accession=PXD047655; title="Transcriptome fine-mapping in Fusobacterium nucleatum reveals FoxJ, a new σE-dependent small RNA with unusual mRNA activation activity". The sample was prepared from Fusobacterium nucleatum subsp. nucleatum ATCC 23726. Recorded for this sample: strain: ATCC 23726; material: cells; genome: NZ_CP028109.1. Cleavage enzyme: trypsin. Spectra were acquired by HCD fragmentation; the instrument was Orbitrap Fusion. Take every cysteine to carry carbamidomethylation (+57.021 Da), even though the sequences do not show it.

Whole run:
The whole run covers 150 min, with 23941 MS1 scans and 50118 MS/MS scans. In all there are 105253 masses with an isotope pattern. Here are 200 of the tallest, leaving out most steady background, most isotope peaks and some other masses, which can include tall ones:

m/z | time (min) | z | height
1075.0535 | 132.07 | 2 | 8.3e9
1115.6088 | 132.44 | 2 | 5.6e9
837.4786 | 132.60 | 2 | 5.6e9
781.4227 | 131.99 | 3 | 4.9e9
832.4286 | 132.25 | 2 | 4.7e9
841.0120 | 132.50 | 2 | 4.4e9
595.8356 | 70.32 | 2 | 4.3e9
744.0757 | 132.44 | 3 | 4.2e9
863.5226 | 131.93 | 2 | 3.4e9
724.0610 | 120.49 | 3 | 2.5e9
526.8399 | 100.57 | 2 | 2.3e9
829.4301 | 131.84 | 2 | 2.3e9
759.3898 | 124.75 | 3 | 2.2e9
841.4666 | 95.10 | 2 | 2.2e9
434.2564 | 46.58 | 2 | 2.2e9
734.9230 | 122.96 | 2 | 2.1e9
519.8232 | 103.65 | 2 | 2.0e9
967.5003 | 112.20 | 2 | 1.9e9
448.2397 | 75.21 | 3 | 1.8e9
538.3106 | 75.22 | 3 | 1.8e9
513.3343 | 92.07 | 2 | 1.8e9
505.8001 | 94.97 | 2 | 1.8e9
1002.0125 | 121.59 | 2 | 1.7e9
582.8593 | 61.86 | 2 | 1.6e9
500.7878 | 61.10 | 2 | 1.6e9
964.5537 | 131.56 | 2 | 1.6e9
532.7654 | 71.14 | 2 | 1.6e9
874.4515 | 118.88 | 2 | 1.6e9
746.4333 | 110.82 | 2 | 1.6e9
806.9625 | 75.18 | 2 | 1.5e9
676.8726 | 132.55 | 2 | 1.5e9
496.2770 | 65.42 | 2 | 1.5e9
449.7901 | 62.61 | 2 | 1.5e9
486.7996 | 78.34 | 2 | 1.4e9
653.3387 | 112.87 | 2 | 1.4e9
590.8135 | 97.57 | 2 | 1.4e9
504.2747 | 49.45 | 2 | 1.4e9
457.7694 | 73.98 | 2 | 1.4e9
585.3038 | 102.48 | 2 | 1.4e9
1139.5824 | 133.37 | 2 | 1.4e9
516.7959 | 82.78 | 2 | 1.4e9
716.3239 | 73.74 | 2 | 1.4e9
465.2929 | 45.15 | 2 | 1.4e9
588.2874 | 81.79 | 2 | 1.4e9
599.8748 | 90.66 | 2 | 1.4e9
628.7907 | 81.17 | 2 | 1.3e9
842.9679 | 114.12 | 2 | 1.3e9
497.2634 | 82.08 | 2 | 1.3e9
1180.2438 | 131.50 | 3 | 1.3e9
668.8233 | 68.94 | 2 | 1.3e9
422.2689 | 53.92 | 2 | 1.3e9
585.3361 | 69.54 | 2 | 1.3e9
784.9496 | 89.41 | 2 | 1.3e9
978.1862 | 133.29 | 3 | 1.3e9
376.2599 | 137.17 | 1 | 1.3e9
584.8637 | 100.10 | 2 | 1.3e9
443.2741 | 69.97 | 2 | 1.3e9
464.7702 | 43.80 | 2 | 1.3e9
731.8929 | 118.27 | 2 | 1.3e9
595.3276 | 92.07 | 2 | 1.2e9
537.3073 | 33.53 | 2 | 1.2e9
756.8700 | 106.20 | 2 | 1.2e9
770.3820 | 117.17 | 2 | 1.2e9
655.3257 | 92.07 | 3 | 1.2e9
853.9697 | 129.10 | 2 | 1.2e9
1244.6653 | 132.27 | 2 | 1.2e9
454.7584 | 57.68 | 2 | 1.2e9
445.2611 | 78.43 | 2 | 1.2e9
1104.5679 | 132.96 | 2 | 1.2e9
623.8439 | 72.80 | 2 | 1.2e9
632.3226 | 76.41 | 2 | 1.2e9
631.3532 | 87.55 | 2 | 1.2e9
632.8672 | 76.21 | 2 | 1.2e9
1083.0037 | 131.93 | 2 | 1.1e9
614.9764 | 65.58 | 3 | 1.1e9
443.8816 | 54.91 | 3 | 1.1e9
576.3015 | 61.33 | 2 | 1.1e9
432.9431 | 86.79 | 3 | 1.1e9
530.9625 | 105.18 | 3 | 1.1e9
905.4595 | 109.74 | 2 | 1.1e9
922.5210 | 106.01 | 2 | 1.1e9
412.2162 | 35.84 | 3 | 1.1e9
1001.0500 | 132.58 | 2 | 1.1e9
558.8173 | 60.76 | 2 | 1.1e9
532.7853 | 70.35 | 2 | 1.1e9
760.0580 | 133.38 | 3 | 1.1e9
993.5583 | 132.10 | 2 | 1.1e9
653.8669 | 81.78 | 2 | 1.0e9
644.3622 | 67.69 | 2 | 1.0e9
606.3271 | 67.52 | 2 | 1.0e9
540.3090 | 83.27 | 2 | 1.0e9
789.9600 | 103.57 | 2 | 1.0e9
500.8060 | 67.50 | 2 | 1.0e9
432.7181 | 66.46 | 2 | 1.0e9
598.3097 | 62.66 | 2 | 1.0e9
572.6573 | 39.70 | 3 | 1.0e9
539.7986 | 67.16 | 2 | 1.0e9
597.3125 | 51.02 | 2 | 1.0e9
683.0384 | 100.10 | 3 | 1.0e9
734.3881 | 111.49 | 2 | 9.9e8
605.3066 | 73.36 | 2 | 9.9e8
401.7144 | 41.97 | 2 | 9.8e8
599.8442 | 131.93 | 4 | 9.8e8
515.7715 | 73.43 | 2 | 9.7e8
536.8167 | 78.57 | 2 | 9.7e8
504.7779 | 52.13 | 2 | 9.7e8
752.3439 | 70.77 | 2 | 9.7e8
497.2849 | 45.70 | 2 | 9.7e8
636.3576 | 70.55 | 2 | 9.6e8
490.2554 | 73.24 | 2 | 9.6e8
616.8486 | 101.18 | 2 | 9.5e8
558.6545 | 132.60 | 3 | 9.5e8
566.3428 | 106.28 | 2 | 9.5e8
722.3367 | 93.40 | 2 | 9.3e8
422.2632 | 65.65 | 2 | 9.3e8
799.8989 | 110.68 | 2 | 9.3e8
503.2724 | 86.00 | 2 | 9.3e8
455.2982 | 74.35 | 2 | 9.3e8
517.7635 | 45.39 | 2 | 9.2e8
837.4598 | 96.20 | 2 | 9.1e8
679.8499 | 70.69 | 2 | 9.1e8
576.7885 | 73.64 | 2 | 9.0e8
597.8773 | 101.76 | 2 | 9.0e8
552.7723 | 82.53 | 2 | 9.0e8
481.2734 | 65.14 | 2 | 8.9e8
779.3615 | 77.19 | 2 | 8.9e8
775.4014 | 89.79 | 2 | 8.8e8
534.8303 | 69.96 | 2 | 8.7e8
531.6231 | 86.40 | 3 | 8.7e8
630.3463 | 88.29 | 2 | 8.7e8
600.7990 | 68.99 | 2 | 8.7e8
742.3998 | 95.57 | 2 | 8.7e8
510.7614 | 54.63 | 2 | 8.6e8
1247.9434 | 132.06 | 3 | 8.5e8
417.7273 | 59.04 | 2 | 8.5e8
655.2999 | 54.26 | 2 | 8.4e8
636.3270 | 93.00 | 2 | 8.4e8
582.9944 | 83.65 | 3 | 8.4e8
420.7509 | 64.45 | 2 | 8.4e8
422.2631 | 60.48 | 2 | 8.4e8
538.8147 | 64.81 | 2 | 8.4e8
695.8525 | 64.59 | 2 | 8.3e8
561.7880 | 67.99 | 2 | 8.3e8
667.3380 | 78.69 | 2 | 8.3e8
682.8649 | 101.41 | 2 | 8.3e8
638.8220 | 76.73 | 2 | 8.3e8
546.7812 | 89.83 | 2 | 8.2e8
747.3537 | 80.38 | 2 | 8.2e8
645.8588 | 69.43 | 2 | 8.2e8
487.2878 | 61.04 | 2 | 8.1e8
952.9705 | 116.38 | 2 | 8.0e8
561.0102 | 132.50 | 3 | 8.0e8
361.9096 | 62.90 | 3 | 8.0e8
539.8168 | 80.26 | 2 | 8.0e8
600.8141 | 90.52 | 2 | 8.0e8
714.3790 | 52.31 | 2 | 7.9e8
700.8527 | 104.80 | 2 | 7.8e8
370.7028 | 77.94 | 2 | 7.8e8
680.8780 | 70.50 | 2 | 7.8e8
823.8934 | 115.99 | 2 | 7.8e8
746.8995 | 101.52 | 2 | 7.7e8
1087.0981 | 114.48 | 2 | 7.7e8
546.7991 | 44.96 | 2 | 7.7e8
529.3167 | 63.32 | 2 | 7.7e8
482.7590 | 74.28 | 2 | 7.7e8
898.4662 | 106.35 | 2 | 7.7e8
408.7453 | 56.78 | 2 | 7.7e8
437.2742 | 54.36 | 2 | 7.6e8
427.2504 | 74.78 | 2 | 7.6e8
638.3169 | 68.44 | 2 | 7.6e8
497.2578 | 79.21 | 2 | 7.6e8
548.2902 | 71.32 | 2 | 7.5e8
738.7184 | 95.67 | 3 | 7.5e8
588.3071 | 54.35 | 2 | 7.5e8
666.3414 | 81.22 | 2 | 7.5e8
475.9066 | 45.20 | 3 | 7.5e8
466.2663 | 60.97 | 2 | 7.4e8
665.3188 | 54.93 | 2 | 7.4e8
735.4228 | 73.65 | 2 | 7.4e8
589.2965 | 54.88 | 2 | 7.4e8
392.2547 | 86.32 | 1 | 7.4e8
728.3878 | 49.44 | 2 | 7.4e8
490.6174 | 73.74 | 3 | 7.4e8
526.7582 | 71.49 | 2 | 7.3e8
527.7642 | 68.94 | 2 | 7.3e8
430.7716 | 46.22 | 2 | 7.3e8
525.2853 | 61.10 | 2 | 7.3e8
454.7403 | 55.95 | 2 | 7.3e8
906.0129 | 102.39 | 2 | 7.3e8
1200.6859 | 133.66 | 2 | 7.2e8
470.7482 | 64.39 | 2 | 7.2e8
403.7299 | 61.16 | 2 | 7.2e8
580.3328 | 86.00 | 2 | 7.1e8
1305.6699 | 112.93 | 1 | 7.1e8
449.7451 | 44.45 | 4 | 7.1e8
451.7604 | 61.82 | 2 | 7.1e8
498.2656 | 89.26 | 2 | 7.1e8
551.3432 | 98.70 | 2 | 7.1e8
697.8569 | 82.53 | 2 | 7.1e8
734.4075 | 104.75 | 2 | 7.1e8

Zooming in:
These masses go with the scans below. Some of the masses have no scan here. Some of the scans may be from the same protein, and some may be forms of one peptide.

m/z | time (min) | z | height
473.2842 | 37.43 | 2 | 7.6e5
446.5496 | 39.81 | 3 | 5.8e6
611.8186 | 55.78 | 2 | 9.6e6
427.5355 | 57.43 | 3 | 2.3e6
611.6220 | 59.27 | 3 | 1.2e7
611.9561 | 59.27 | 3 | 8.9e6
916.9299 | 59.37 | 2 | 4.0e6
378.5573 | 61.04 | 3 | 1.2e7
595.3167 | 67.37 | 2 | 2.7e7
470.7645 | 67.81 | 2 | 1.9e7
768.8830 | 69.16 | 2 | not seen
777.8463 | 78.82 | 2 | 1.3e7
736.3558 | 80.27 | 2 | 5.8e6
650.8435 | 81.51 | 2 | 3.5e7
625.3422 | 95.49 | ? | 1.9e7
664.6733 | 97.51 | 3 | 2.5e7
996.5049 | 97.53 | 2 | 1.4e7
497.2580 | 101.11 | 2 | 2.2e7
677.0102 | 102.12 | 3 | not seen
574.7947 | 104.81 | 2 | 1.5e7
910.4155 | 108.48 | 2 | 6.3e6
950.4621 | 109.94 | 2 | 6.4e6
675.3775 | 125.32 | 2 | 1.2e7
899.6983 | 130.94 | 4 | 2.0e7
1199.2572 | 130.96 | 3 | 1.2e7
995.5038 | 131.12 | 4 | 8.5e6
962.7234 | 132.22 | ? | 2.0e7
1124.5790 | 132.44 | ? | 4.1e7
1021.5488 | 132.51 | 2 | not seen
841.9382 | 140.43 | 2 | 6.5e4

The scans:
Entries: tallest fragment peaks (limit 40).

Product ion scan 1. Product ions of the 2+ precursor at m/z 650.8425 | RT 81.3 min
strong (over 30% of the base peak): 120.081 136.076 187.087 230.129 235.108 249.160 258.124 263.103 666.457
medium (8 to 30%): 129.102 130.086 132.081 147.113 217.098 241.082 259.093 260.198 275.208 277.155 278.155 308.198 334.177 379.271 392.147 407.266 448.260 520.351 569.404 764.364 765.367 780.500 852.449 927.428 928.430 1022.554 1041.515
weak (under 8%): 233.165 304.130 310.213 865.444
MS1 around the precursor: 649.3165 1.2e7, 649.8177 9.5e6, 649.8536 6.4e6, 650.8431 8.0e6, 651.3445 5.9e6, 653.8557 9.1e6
Peptide call: DFEENPPLVIK
Confidence: 99%
Source protein: Adenosylmethionine-8-amino-7-oxononanoate aminotransferase (bioA, D5RA44)
Explained peaks: 147.11 y1+; 260.20 y2+; 569.40 y5+; 666.46 y6+; 780.50 y7+; 263.10 b2+; 392.15 b3+; 129.10 y1-H2O+; 130.09 y1-NH3+; 235.11 a2+; 308.20 internal PPL; 310.21 internal PLV; 407.27 internal PPLV; 520.35 internal PPLVI; 120.08 immonium F

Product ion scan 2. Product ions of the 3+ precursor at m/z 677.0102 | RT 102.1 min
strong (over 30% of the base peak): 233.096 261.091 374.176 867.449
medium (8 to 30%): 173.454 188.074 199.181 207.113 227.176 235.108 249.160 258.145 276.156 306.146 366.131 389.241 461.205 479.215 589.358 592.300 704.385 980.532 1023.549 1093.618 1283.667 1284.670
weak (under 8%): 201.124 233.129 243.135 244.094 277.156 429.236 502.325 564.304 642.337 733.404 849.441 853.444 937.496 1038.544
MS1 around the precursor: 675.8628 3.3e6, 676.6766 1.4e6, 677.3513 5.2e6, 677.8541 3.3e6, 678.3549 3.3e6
Peptide call: LYSFAYPYGIFNETSKK via the M+1 peak
Confidence: 80%
Competing matches: other (prob. 20%)
Source protein: Polysaccharide deacetylase (FN1244, Q8RE76), if the peptide is right
Explained peaks: 853.44 y7+; 1023.55 y9+; 1283.67 y11+; 642.34 y11++; 277.16 b2+; 249.16 a2+; 1284.67 y11+ isotope

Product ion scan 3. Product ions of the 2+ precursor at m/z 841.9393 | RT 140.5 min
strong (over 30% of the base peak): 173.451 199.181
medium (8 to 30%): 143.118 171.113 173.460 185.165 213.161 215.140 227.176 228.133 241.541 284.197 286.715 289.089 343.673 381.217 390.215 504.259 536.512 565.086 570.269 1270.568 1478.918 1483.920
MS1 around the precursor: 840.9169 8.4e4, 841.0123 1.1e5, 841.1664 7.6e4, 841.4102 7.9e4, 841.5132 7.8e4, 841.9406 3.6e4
Peptide call: no reliable match

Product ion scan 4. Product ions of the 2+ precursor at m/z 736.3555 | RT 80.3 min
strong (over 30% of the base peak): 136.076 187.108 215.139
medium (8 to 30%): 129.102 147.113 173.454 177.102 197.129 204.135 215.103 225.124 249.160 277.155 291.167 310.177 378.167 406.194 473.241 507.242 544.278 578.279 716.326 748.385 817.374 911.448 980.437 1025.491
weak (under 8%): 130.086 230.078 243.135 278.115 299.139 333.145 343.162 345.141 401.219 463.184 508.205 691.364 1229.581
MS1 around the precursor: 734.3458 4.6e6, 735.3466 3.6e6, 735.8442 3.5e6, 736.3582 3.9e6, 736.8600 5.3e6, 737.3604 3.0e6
Peptide call: ELGFNYGIATDSGK
Confidence: 99%
Source protein: Polysaccharide deacetylase (FN1244, Q8RE76)
Explained peaks: 147.11 y1+; 204.14 y2+; 291.17 y3+; 406.19 y4+; 507.24 y5+; 578.28 y6+; 691.36 y7+; 748.39 y8+; 911.45 y9+; 1025.49 y10+; 1229.58 y12+; 243.14 b2+; 129.10 y1-H2O+; 130.09 y1-NH3+; 187.11 y2-NH3+; 225.12 b2-H2O+; 215.14 a2+; 278.12 internal NY; 136.08 immonium Y
Another precursor seems to contribute: DVYLYTGDAYYK, 2+, precursor 735.85. Ions: 215.10 b2+; 310.18 y2+; 378.17 b3+; 473.24 y3+; 544.28 y4+; 716.33 y6+; 817.37 y7+; 980.44 y8+

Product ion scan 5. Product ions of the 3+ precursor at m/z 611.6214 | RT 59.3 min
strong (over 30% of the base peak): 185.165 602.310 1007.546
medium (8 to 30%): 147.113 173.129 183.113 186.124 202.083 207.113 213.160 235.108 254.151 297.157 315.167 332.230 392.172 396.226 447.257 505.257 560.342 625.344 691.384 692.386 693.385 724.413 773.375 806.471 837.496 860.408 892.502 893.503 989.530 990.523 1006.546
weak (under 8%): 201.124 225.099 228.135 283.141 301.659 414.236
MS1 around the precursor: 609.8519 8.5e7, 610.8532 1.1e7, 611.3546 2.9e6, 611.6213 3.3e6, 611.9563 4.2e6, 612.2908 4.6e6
Peptide call: SFLHSHTYSGNPLGCR
Confidence: 90%
Source protein: Adenosylmethionine-8-amino-7-oxononanoate aminotransferase (bioA, D5RA44)
Explained peaks: 392.17 y3+; 505.26 y4+; 602.31 y5+; 301.66 y5++; 773.38 y7+; 860.41 y8+; 235.11 b2+; 207.11 a2+

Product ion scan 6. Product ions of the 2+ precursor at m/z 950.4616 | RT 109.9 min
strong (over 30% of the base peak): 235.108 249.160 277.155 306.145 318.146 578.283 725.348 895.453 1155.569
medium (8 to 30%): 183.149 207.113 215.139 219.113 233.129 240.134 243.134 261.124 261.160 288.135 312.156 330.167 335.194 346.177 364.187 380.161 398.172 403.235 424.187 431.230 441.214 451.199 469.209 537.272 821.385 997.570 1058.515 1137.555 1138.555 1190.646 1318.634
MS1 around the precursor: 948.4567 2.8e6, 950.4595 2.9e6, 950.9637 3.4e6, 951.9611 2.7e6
Peptide call: LYSFAYPYGIFNETSK
Confidence: 99%
Source protein: Polysaccharide deacetylase (FN1244, Q8RE76)
Explained peaks: 335.19 y3+; 578.28 y5+; 725.35 y6+; 895.45 y8+; 1058.52 y9+; 1155.57 y10+; 1318.63 y11+; 277.16 b2+; 364.19 b3+; 1137.56 y10-H2O+; 346.18 b3-H2O+; 249.16 a2+; 207.11 internal SF-CO; 219.11 internal FA; 233.13 internal YP-CO; 235.11 internal SF; 261.12 internal YP; 261.16 internal IF; 288.14 internal SFA-H2O; 306.15 internal SFA; 318.15 internal PYG; 380.16 internal YSF-H2O; 398.17 internal YSF; 424.19 internal YPY; 431.23 internal PYGI; 469.21 internal YSFA; 1138.56 y10-H2O+ isotope

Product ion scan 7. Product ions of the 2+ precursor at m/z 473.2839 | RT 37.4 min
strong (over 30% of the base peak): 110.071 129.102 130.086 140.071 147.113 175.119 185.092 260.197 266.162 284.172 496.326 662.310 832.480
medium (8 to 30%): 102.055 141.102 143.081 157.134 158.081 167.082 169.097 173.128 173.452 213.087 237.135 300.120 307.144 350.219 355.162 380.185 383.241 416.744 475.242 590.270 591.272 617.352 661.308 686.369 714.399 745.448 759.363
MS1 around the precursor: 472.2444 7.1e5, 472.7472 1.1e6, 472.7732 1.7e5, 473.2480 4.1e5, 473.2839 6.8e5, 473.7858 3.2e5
Peptide call: LSKEEVIK
Confidence: 45%
Competing matches: ISKEEVIK (prob. 45%); LSKDLEIK (prob. 5%)
Source protein: TIGR00370 family protein (HMPREF0397_1182, D5RD97)
Explained peaks under the best match: 147.11 y1+; 260.20 y2+; 617.35 y5+; 745.45 y6+; 832.48 y7+; 416.74 y7++; 686.37 b6+; 129.10 y1-H2O+; 130.09 y1-NH3+; 173.13 a2+; 102.06 immonium E

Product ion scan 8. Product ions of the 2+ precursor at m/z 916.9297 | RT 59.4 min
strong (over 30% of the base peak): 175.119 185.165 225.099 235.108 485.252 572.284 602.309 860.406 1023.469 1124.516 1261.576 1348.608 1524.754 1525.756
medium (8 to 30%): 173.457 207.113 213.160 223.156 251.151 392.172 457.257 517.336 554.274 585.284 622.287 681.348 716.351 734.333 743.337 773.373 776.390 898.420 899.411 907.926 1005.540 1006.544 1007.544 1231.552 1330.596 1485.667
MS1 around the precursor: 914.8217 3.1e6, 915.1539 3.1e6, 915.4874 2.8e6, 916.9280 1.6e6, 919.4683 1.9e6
Same neutral mass as scan 5, in a different charge state and at about the same time. The peaks in common include scan 5's b2+, y3+, y5+, y7+ and y8+.
Peptide call: SFLHSHTYSGNPLGCR
Confidence: 99%
Source protein: Adenosylmethionine-8-amino-7-oxononanoate aminotransferase (bioA, D5RA44)
Explained peaks: 175.12 y1+; 392.17 y3+; 602.31 y5+; 716.35 y6+; 773.37 y7+; 860.41 y8+; 1023.47 y9+; 1124.52 y10+; 1261.58 y11+; 1348.61 y12+; 1485.67 y13+; 743.34 y13++; 235.11 b2+; 485.25 b4+; 572.28 b5+; 1231.55 b11+; 585.28 y5-NH3+; 622.29 y11-H2O++; 1330.60 y12-H2O+; 734.33 y13-H2O++; 554.27 b5-H2O+; 207.11 a2+; 457.26 a4+; 907.93 parent-H2O++; 223.16 internal LH-CO; 225.10 internal HS; 251.15 internal LH

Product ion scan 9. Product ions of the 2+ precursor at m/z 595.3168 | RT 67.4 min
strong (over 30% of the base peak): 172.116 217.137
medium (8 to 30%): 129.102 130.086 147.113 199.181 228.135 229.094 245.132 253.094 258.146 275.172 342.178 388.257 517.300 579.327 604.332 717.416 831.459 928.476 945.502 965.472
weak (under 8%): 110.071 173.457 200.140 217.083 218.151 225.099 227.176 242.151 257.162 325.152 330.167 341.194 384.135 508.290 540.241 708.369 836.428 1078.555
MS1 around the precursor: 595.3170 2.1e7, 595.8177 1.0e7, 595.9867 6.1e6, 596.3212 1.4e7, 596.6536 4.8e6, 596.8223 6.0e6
Peptide call: MINNLSELQK
Confidence: 99%
Source protein: Adenosylmethionine-8-amino-7-oxononanoate aminotransferase (bioA, D5RA44)
Explained peaks: 147.11 y1+; 275.17 y2+; 388.26 y3+; 517.30 y4+; 604.33 y5+; 717.42 y6+; 831.46 y7+; 945.50 y8+; 245.13 b2+; 129.10 y1-H2O+; 130.09 y1-NH3+; 257.16 y2-H2O+; 258.15 y2-NH3+; 928.48 y8-NH3+; 217.14 a2+; 200.14 internal IN-CO; 217.08 internal SE; 228.14 internal IN; 229.09 internal NN; 242.15 internal LQ; 330.17 internal LSE; 342.18 internal INN

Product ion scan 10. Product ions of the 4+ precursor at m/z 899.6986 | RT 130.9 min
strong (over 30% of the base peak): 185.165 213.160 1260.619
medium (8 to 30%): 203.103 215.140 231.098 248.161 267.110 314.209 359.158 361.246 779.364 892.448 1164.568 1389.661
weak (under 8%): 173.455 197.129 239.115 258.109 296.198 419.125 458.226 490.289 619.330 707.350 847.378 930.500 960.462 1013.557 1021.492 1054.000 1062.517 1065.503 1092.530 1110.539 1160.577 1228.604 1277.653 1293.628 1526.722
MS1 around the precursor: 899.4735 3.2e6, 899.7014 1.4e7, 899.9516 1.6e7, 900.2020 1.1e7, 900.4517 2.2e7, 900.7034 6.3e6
Peptide call: VITEQVNNLEHVIFANFTHEPAAELCEELTK
Confidence: 99%
Source protein: Adenosylmethionine-8-amino-7-oxononanoate aminotransferase (bioA, D5RA44)
Explained peaks: 248.16 y2+; 361.25 y3+; 490.29 y4+; 619.33 y5+; 779.36 y6+; 892.45 y7+; 1021.49 y8+; 1092.53 y9+; 1260.62 y11+; 1389.66 y12+; 1526.72 y13+; 1054.00 y18++; 1110.54 y19++; 1228.60 y21++; 213.16 b2+; 314.21 b3+; 1277.65 b11+; 296.20 b3-H2O+; 185.17 a2+; 197.13 internal IT-H2O; 203.10 internal TE-CO; 215.14 internal IT; 231.10 internal TE; 239.12 internal TH; 258.11 internal EQ; 267.11 internal EH; 359.16 internal TEQ; 419.13 internal CEE; 458.23 internal TEQV

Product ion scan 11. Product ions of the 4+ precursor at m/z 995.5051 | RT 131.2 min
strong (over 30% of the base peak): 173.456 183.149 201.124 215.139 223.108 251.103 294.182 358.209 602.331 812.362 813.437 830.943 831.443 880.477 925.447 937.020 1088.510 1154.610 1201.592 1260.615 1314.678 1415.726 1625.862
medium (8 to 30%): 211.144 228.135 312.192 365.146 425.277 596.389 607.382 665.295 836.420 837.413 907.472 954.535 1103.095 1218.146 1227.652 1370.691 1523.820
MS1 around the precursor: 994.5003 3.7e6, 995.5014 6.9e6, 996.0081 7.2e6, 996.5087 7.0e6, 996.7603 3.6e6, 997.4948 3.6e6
Peptide call: INRVITEQVNNLEHVIFANFTHEPAAELCEELTK
Confidence: 90%
Source protein: Adenosylmethionine-8-amino-7-oxononanoate aminotransferase (bioA, D5RA44)
Explained peaks: 1260.62 y11+; 228.14 b2+; 596.39 b5+; 954.54 b8+; 1523.82 b13+; 830.94 b14++; 880.48 b15++; 937.02 b16++; 1103.10 b19++; 1218.15 b21-H2O++; 831.44 b14++ isotope

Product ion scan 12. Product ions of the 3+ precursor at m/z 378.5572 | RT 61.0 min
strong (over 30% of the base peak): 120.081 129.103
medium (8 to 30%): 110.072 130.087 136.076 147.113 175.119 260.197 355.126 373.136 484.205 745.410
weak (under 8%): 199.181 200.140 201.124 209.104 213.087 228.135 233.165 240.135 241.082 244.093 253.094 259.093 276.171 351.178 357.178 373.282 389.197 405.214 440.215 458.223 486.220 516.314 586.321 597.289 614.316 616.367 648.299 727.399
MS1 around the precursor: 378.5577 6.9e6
Peptide call: IFKEENILK
Confidence: 99%
Source protein: Adenosylmethionine-8-amino-7-oxononanoate aminotransferase (bioA, D5RA44)
Explained peaks: 147.11 y1+; 260.20 y2+; 373.28 y3+; 616.37 y5+; 745.41 y6+; 129.10 y1-H2O+; 130.09 y1-NH3+; 727.40 y6-H2O+; 233.17 a2+; 355.13 internal EEN-H2O; 357.18 internal ENI; 373.14 internal EEN; 405.21 internal FKE; 486.22 internal EENI; 120.08 immonium F

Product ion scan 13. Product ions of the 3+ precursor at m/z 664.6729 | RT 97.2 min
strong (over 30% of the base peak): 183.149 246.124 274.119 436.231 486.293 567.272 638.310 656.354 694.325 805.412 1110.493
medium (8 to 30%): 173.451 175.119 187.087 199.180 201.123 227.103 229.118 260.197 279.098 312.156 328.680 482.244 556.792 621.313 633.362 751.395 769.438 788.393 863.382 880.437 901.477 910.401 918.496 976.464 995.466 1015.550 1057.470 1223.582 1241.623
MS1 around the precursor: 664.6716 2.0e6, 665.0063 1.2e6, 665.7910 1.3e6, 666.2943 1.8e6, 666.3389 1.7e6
Peptide call: KYNIHLIDDEIAMGFGR
Confidence: 99%
Source protein: Adenosylmethionine-8-amino-7-oxononanoate aminotransferase (bioA, D5RA44)
Explained peaks: 175.12 y1+; 436.23 y4+; 567.27 y5+; 638.31 y6+; 751.40 y7+; 880.44 y8+; 995.47 y9+; 1110.49 y10+; 1223.58 y11+; 656.35 b5+; 328.68 b5++; 769.44 b6+; 556.79 b9++; 1241.62 b10+; 621.31 b10++; 201.12 internal ID-CO; 229.12 internal ID
Another precursor seems to contribute: VFKEDEDLPIGDFPEIK, 3+, precursor 664.34. Ions: 260.20 y2+; 486.29 y4+; 633.36 y5+; 805.41 y7+; 863.38 b7+; 918.50 y8+; 976.46 b8+; 1015.55 y9+

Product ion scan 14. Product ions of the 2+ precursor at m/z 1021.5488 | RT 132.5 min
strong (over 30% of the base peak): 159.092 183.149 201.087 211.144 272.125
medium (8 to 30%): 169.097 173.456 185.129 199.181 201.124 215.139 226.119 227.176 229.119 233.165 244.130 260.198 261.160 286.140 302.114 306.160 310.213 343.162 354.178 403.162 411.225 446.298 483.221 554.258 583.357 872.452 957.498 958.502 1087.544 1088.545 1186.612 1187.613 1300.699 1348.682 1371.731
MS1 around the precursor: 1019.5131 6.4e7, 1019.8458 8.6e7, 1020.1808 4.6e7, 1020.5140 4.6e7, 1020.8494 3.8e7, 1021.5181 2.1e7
Peptide call: DGVLPIVFSELSYTNFIK
Confidence: 60%
Competing matches: other (prob. 40%)
Source protein: Guanylate cyclase domain-containing protein (HMPREF0397_1663, D5REM8), if the peptide is right
Explained peaks: 260.20 y2+; 872.45 y7+; 1348.68 y11+; 272.13 b3+; 244.13 a3+; 310.21 internal VLP

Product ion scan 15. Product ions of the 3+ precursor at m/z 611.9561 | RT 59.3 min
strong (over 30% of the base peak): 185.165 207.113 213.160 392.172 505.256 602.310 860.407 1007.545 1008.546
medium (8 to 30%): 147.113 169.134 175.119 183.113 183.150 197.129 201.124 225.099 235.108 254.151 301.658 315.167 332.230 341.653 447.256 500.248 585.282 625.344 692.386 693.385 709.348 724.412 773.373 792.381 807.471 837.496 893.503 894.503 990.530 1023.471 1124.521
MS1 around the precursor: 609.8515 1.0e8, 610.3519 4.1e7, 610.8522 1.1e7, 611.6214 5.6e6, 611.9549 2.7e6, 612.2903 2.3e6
Peptide call: SFLHSHTYSGNPLGCR via the M+1 peak
Confidence: 99%
Source protein: Adenosylmethionine-8-amino-7-oxononanoate aminotransferase (bioA, D5RA44)
Explained peaks: 175.12 y1+; 392.17 y3+; 505.26 y4+; 602.31 y5+; 301.66 y5++; 773.37 y7+; 860.41 y8+; 1023.47 y9+; 1124.52 y10+; 235.11 b2+; 709.35 b6+; 585.28 y5-NH3+; 792.38 b7-H2O+; 207.11 a2+; 225.10 internal HS

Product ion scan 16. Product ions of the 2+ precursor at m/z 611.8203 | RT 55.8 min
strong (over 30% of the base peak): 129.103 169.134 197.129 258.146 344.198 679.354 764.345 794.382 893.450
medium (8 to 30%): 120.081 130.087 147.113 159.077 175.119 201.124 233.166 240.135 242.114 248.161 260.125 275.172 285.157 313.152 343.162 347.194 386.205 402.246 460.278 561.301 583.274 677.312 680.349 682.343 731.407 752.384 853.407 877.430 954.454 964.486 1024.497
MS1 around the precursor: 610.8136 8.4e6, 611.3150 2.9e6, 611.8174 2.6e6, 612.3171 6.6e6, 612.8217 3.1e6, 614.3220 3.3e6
Peptide call: KNDIYEIAEK
Confidence: 90%
Source protein: Guanylate cyclase domain-containing protein (HMPREF0397_1663, D5REM8)
Explained peaks: 147.11 y1+; 347.19 y3+; 460.28 y4+; 752.38 y6+; 129.10 y1-H2O+; 130.09 y1-NH3+; 258.15 y2-H2O+

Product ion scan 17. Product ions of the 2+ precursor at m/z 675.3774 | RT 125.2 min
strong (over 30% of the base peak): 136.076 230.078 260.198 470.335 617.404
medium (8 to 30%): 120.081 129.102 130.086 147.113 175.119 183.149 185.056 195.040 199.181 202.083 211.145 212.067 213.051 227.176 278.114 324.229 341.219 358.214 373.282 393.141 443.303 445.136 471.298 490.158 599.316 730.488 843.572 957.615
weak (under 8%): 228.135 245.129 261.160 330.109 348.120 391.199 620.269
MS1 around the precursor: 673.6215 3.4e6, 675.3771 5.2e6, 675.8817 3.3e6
Peptide call: DNYNLLFPLLK
Confidence: 99%
Source protein: Polysaccharide deacetylase (FN1244, Q8RE76)
Explained peaks: 147.11 y1+; 260.20 y2+; 373.28 y3+; 470.34 y4+; 617.40 y5+; 730.49 y6+; 843.57 y7+; 957.62 y8+; 230.08 b2+; 393.14 b3+; 620.27 b5+; 129.10 y1-H2O+; 130.09 y1-NH3+; 212.07 b2-H2O+; 213.05 b2-NH3+; 490.16 b4-NH3+; 202.08 a2+; 183.15 internal PL-CO; 199.18 internal LL-CO; 211.15 internal PL; 227.18 internal LL; 228.14 internal NL; 245.13 internal FP; 261.16 internal LF; 278.11 internal NY; 324.23 internal PLL; 341.22 internal NLL; 358.21 internal LFP; 391.20 internal YNL; 471.30 internal LLFP; 120.08 immonium F; 136.08 immonium Y

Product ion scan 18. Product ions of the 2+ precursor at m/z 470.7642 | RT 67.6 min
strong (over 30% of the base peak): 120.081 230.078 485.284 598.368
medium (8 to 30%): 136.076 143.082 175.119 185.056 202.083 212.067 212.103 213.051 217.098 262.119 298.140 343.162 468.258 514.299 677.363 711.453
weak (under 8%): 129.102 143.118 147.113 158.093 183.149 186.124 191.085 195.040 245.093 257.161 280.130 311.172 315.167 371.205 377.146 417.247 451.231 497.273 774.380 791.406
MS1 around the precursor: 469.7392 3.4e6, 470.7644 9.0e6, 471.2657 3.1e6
Peptide call: DNLLPNVR
Confidence: 99%
Source protein: Adenosylmethionine-8-amino-7-oxononanoate aminotransferase (bioA, D5RA44)
Explained peaks: 175.12 y1+; 485.28 y4+; 598.37 y5+; 711.45 y6+; 230.08 b2+; 343.16 b3+; 158.09 y1-NH3+; 257.16 y2-NH3+; 371.21 y3-NH3+; 468.26 y4-NH3+; 212.07 b2-H2O+; 213.05 b2-NH3+; 202.08 a2+; 315.17 a3+; 212.10 internal PN; 311.17 internal PNV

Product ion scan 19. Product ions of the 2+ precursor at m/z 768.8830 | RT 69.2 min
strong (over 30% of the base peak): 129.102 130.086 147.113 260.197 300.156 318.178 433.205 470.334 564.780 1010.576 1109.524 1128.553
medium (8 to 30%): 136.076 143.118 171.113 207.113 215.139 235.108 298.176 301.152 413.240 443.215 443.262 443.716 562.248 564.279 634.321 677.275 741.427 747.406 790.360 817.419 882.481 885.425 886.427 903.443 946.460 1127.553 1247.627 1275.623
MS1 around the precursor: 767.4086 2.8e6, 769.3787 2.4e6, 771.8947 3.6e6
Peptide call: KGDGLYLIDEN[Deamidated]GNK
Confidence: 90%
Competing matches: KGDGLYLIDENGN[Deamidated]K (prob. 5%)
Source protein: Adenosylmethionine-8-amino-7-oxononanoate aminotransferase (bioA, D5RA44)
Explained peaks under the best match: 147.11 y1+; 318.18 y3+; 433.21 y4+; 562.25 y5+; 677.28 y6+; 790.36 y7+; 903.44 y8+; 301.15 b3+; 634.32 b6+; 747.41 b7+; 129.10 y1-H2O+; 130.09 y1-NH3+; 885.43 y8-H2O+; 443.22 y8-H2O++; 443.72 y8-NH3++; 136.08 immonium Y

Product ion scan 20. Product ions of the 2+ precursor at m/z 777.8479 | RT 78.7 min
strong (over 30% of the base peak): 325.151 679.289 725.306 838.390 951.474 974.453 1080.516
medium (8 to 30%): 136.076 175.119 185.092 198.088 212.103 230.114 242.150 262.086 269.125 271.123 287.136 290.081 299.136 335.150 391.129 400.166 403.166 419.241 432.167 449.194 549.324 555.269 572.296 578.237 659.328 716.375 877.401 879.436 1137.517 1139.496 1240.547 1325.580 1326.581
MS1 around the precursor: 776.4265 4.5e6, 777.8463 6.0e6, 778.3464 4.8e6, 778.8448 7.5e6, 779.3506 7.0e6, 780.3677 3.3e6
Peptide call: QTGMYPSMSPGGWR
Confidence: 99%
Source protein: TIGR00370 family protein (HMPREF0397_1182, D5RD97)
Explained peaks: 175.12 y1+; 572.30 y5+; 659.33 y6+; 877.40 y8+; 974.45 y9+; 1137.52 y10+; 1325.58 y12+; 230.11 b2+; 287.14 b3+; 555.27 y5-NH3+; 212.10 b2-H2O+; 269.13 b3-H2O+; 400.17 b4-H2O+; 299.14 internal SPGG; 403.17 internal PSMS; 136.08 immonium Y; 1326.58 y12+ isotope

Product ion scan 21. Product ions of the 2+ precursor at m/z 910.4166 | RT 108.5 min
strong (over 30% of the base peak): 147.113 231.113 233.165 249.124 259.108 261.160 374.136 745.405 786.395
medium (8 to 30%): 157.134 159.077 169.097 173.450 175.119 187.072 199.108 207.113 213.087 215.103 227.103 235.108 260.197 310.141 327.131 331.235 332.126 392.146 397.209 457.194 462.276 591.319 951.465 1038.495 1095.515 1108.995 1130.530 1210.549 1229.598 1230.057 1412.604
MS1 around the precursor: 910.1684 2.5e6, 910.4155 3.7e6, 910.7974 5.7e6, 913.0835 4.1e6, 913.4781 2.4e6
Peptide call: FLFSDN[Deamidated]GSSCIEMALK
Confidence: 99%
Source protein: Adenosylmethionine-8-amino-7-oxononanoate aminotransferase (bioA, D5RA44)
Explained peaks: 147.11 y1+; 260.20 y2+; 331.24 y3+; 462.28 y4+; 591.32 y5+; 951.47 y8+; 1038.50 y9+; 1095.52 y10+; 1210.55 y11+; 1412.60 y13+; 261.16 b2+; 233.17 a2+; 332.13 internal EMA

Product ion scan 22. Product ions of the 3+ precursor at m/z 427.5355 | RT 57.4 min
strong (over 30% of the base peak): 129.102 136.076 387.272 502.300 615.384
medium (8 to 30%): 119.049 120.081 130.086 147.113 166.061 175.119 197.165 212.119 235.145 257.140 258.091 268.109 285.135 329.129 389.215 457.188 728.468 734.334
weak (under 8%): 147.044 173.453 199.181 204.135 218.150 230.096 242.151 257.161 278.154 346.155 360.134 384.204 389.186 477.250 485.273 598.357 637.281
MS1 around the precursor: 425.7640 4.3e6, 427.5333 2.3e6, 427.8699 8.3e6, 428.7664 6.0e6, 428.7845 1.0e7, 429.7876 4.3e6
Peptide call: YVFHPCAQMK
Confidence: 99%
Source protein: Adenosylmethionine-8-amino-7-oxononanoate aminotransferase (bioA, D5RA44)
Explained peaks: 147.11 y1+; 278.15 y2+; 477.25 y4+; 637.28 y5+; 734.33 y6+; 129.10 y1-H2O+; 130.09 y1-NH3+; 389.19 y3-NH3+; 235.15 a2+; 329.13 internal PCA; 360.13 internal CAQ; 384.20 internal VFH; 457.19 internal PCAQ; 120.08 immonium F; 136.08 immonium Y

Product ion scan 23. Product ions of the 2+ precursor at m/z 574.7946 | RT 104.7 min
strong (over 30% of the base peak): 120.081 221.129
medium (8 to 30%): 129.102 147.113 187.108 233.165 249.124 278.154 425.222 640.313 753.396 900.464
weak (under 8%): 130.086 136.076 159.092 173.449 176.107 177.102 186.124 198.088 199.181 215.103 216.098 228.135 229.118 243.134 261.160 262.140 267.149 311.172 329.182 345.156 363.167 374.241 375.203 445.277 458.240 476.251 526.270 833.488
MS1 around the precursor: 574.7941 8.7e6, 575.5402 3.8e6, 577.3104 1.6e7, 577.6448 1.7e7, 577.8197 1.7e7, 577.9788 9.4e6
Peptide call: TFFINTFMK
Confidence: 99%
Source protein: Guanylate cyclase domain-containing protein (HMPREF0397_1663, D5REM8)
Explained peaks: 147.11 y1+; 278.15 y2+; 425.22 y3+; 526.27 y4+; 640.31 y5+; 753.40 y6+; 900.46 y7+; 249.12 b2+; 129.10 y1-H2O+; 130.09 y1-NH3+; 221.13 a2+; 198.09 internal NT-H2O; 216.10 internal NT; 228.14 internal IN; 233.17 internal FI-CO; 261.16 internal FI; 311.17 internal INT-H2O; 329.18 internal INT; 345.16 internal NTF-H2O; 363.17 internal NTF; 375.20 internal FIN; 476.25 internal FINT; 120.08 immonium F

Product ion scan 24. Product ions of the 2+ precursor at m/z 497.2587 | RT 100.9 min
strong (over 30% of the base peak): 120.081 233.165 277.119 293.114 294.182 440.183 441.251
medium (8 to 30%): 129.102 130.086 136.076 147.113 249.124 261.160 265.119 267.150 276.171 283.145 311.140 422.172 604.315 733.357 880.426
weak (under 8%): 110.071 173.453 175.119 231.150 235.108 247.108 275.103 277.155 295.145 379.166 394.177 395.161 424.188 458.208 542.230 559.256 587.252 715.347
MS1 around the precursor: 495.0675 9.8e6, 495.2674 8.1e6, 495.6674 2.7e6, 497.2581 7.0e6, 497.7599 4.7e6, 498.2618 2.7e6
Peptide call: IFEYFFK
Confidence: 99%
Source protein: Polysaccharide deacetylase (FN1244, Q8RE76)
Explained peaks: 147.11 y1+; 294.18 y2+; 441.25 y3+; 604.32 y4+; 733.36 y5+; 880.43 y6+; 261.16 b2+; 129.10 y1-H2O+; 130.09 y1-NH3+; 276.17 y2-H2O+; 277.16 y2-NH3+; 715.35 y5-H2O+; 233.17 a2+; 249.12 internal FE-CO; 265.12 internal EY-CO; 267.15 internal FF-CO; 275.10 internal EY-H2O; 277.12 internal FE; 283.15 internal YF-CO; 293.11 internal EY; 295.15 internal FF; 311.14 internal YF; 422.17 internal FEY-H2O; 440.18 internal FEY; 458.21 internal YFF; 587.25 internal FEYF; 120.08 immonium F; 136.08 immonium Y

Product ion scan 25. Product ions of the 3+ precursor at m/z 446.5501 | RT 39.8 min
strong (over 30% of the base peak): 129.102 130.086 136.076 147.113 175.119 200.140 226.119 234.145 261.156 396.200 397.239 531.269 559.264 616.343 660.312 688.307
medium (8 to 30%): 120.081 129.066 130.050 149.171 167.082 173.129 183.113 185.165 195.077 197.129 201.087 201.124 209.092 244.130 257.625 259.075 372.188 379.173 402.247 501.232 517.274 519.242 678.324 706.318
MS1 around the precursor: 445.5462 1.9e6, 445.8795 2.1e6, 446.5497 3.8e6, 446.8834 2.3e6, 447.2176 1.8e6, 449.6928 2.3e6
Peptide call: EQRYEIEENK
Confidence: 90%
Source protein: Polysaccharide deacetylase (FN1244, Q8RE76)
Explained peaks: 147.11 y1+; 261.16 y2+; 519.24 y4+; 706.32 b5+; 129.10 y1-H2O+; 130.09 y1-NH3+; 244.13 y2-NH3+; 372.19 y3-H2O+; 501.23 y4-H2O+; 396.20 b3-H2O+; 559.26 b4-H2O+; 688.31 b5-H2O+; 678.32 a5+; 136.08 immonium Y

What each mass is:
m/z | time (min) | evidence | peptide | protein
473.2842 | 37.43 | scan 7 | LSKEEVIK (I or L uncertain) | TIGR00370 family protein (D5RD97)
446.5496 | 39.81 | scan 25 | EQRYEIEENK | Polysaccharide deacetylase (Q8RE76)
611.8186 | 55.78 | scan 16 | KNDIYEIAEK | Guanylate cyclase domain-containing protein (D5REM8)
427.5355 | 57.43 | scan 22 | YVFHPCAQMK | bioA
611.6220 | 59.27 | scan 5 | SFLHSHTYSGNPLGCR | bioA
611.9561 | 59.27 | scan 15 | SFLHSHTYSGNPLGCR via the M+1 peak | bioA
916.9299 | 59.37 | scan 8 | SFLHSHTYSGNPLGCR | bioA
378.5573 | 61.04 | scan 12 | IFKEENILK | bioA
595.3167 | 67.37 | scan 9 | MINNLSELQK | bioA
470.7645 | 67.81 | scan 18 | DNLLPNVR | bioA
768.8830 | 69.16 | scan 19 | KGDGLYLIDEN[Deamidated]GNK (site uncertain) | bioA
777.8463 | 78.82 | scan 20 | QTGMYPSMSPGGWR | TIGR00370 family protein (D5RD97)
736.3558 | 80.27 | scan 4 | ELGFNYGIATDSGK | Polysaccharide deacetylase (Q8RE76)
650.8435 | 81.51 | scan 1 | DFEENPPLVIK | bioA
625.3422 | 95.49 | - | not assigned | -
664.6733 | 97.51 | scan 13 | KYNIHLIDDEIAMGFGR | bioA
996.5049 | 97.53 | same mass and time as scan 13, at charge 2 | KYNIHLIDDEIAMGFGR | bioA
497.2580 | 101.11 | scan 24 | IFEYFFK | Polysaccharide deacetylase (Q8RE76)
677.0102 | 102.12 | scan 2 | LYSFAYPYGIFNETSKK via the M+1 peak (uncertain) | Polysaccharide deacetylase (Q8RE76), if the peptide is right
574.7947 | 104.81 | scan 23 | TFFINTFMK | Guanylate cyclase domain-containing protein (D5REM8)
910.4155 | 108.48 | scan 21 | FLFSDN[Deamidated]GSSCIEMALK | bioA
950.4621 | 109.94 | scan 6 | LYSFAYPYGIFNETSK | Polysaccharide deacetylase (Q8RE76)
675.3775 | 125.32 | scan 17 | DNYNLLFPLLK | Polysaccharide deacetylase (Q8RE76)
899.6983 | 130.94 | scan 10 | VITEQVNNLEHVIFANFTHEPAAELCEELTK | bioA
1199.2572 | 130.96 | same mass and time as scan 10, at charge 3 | VITEQVNNLEHVIFANFTHEPAAELCEELTK | bioA
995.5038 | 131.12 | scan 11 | INRVITEQVNNLEHVIFANFTHEPAAELCEELTK | bioA
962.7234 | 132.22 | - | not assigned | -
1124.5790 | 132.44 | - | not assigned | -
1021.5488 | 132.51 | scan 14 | DGVLPIVFSELSYTNFIK (uncertain) | Guanylate cyclase domain-containing protein (D5REM8), if the peptide is right
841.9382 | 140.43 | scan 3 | not assigned | -

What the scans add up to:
- Scans 1, 5, 8, 9, 10, 11, 12, 13, 15, 18, 19, 21 and 22: 11 peptides of Adenosylmethionine-8-amino-7-oxononanoate aminotransferase (bioA, D5RA44). These scans cover residues 1-10, 15-49, 69-102, 111-126, 248-264, 316-331, 339-347 and 386-393 of its 446 residues.
- Scans 4, 6, 17, 24 and 25: 5 peptides of Polysaccharide deacetylase (FN1244, Q8RE76). These scans cover residues 4-10, 84-94, 159-168, 179-194 and 199-212 of its 250 residues. Scan 2 may belong here too.
- Scans 7 and 20: 2 peptides of TIGR00370 family protein (HMPREF0397_1182, D5RD97). These scans cover residues 123-130 and 181-194 of its 256 residues.
- Scans 16 and 23: 2 peptides of Guanylate cyclase domain-containing protein (HMPREF0397_1663, D5REM8). These scans cover residues 107-125 of its 247 residues. Scan 14 may belong here too.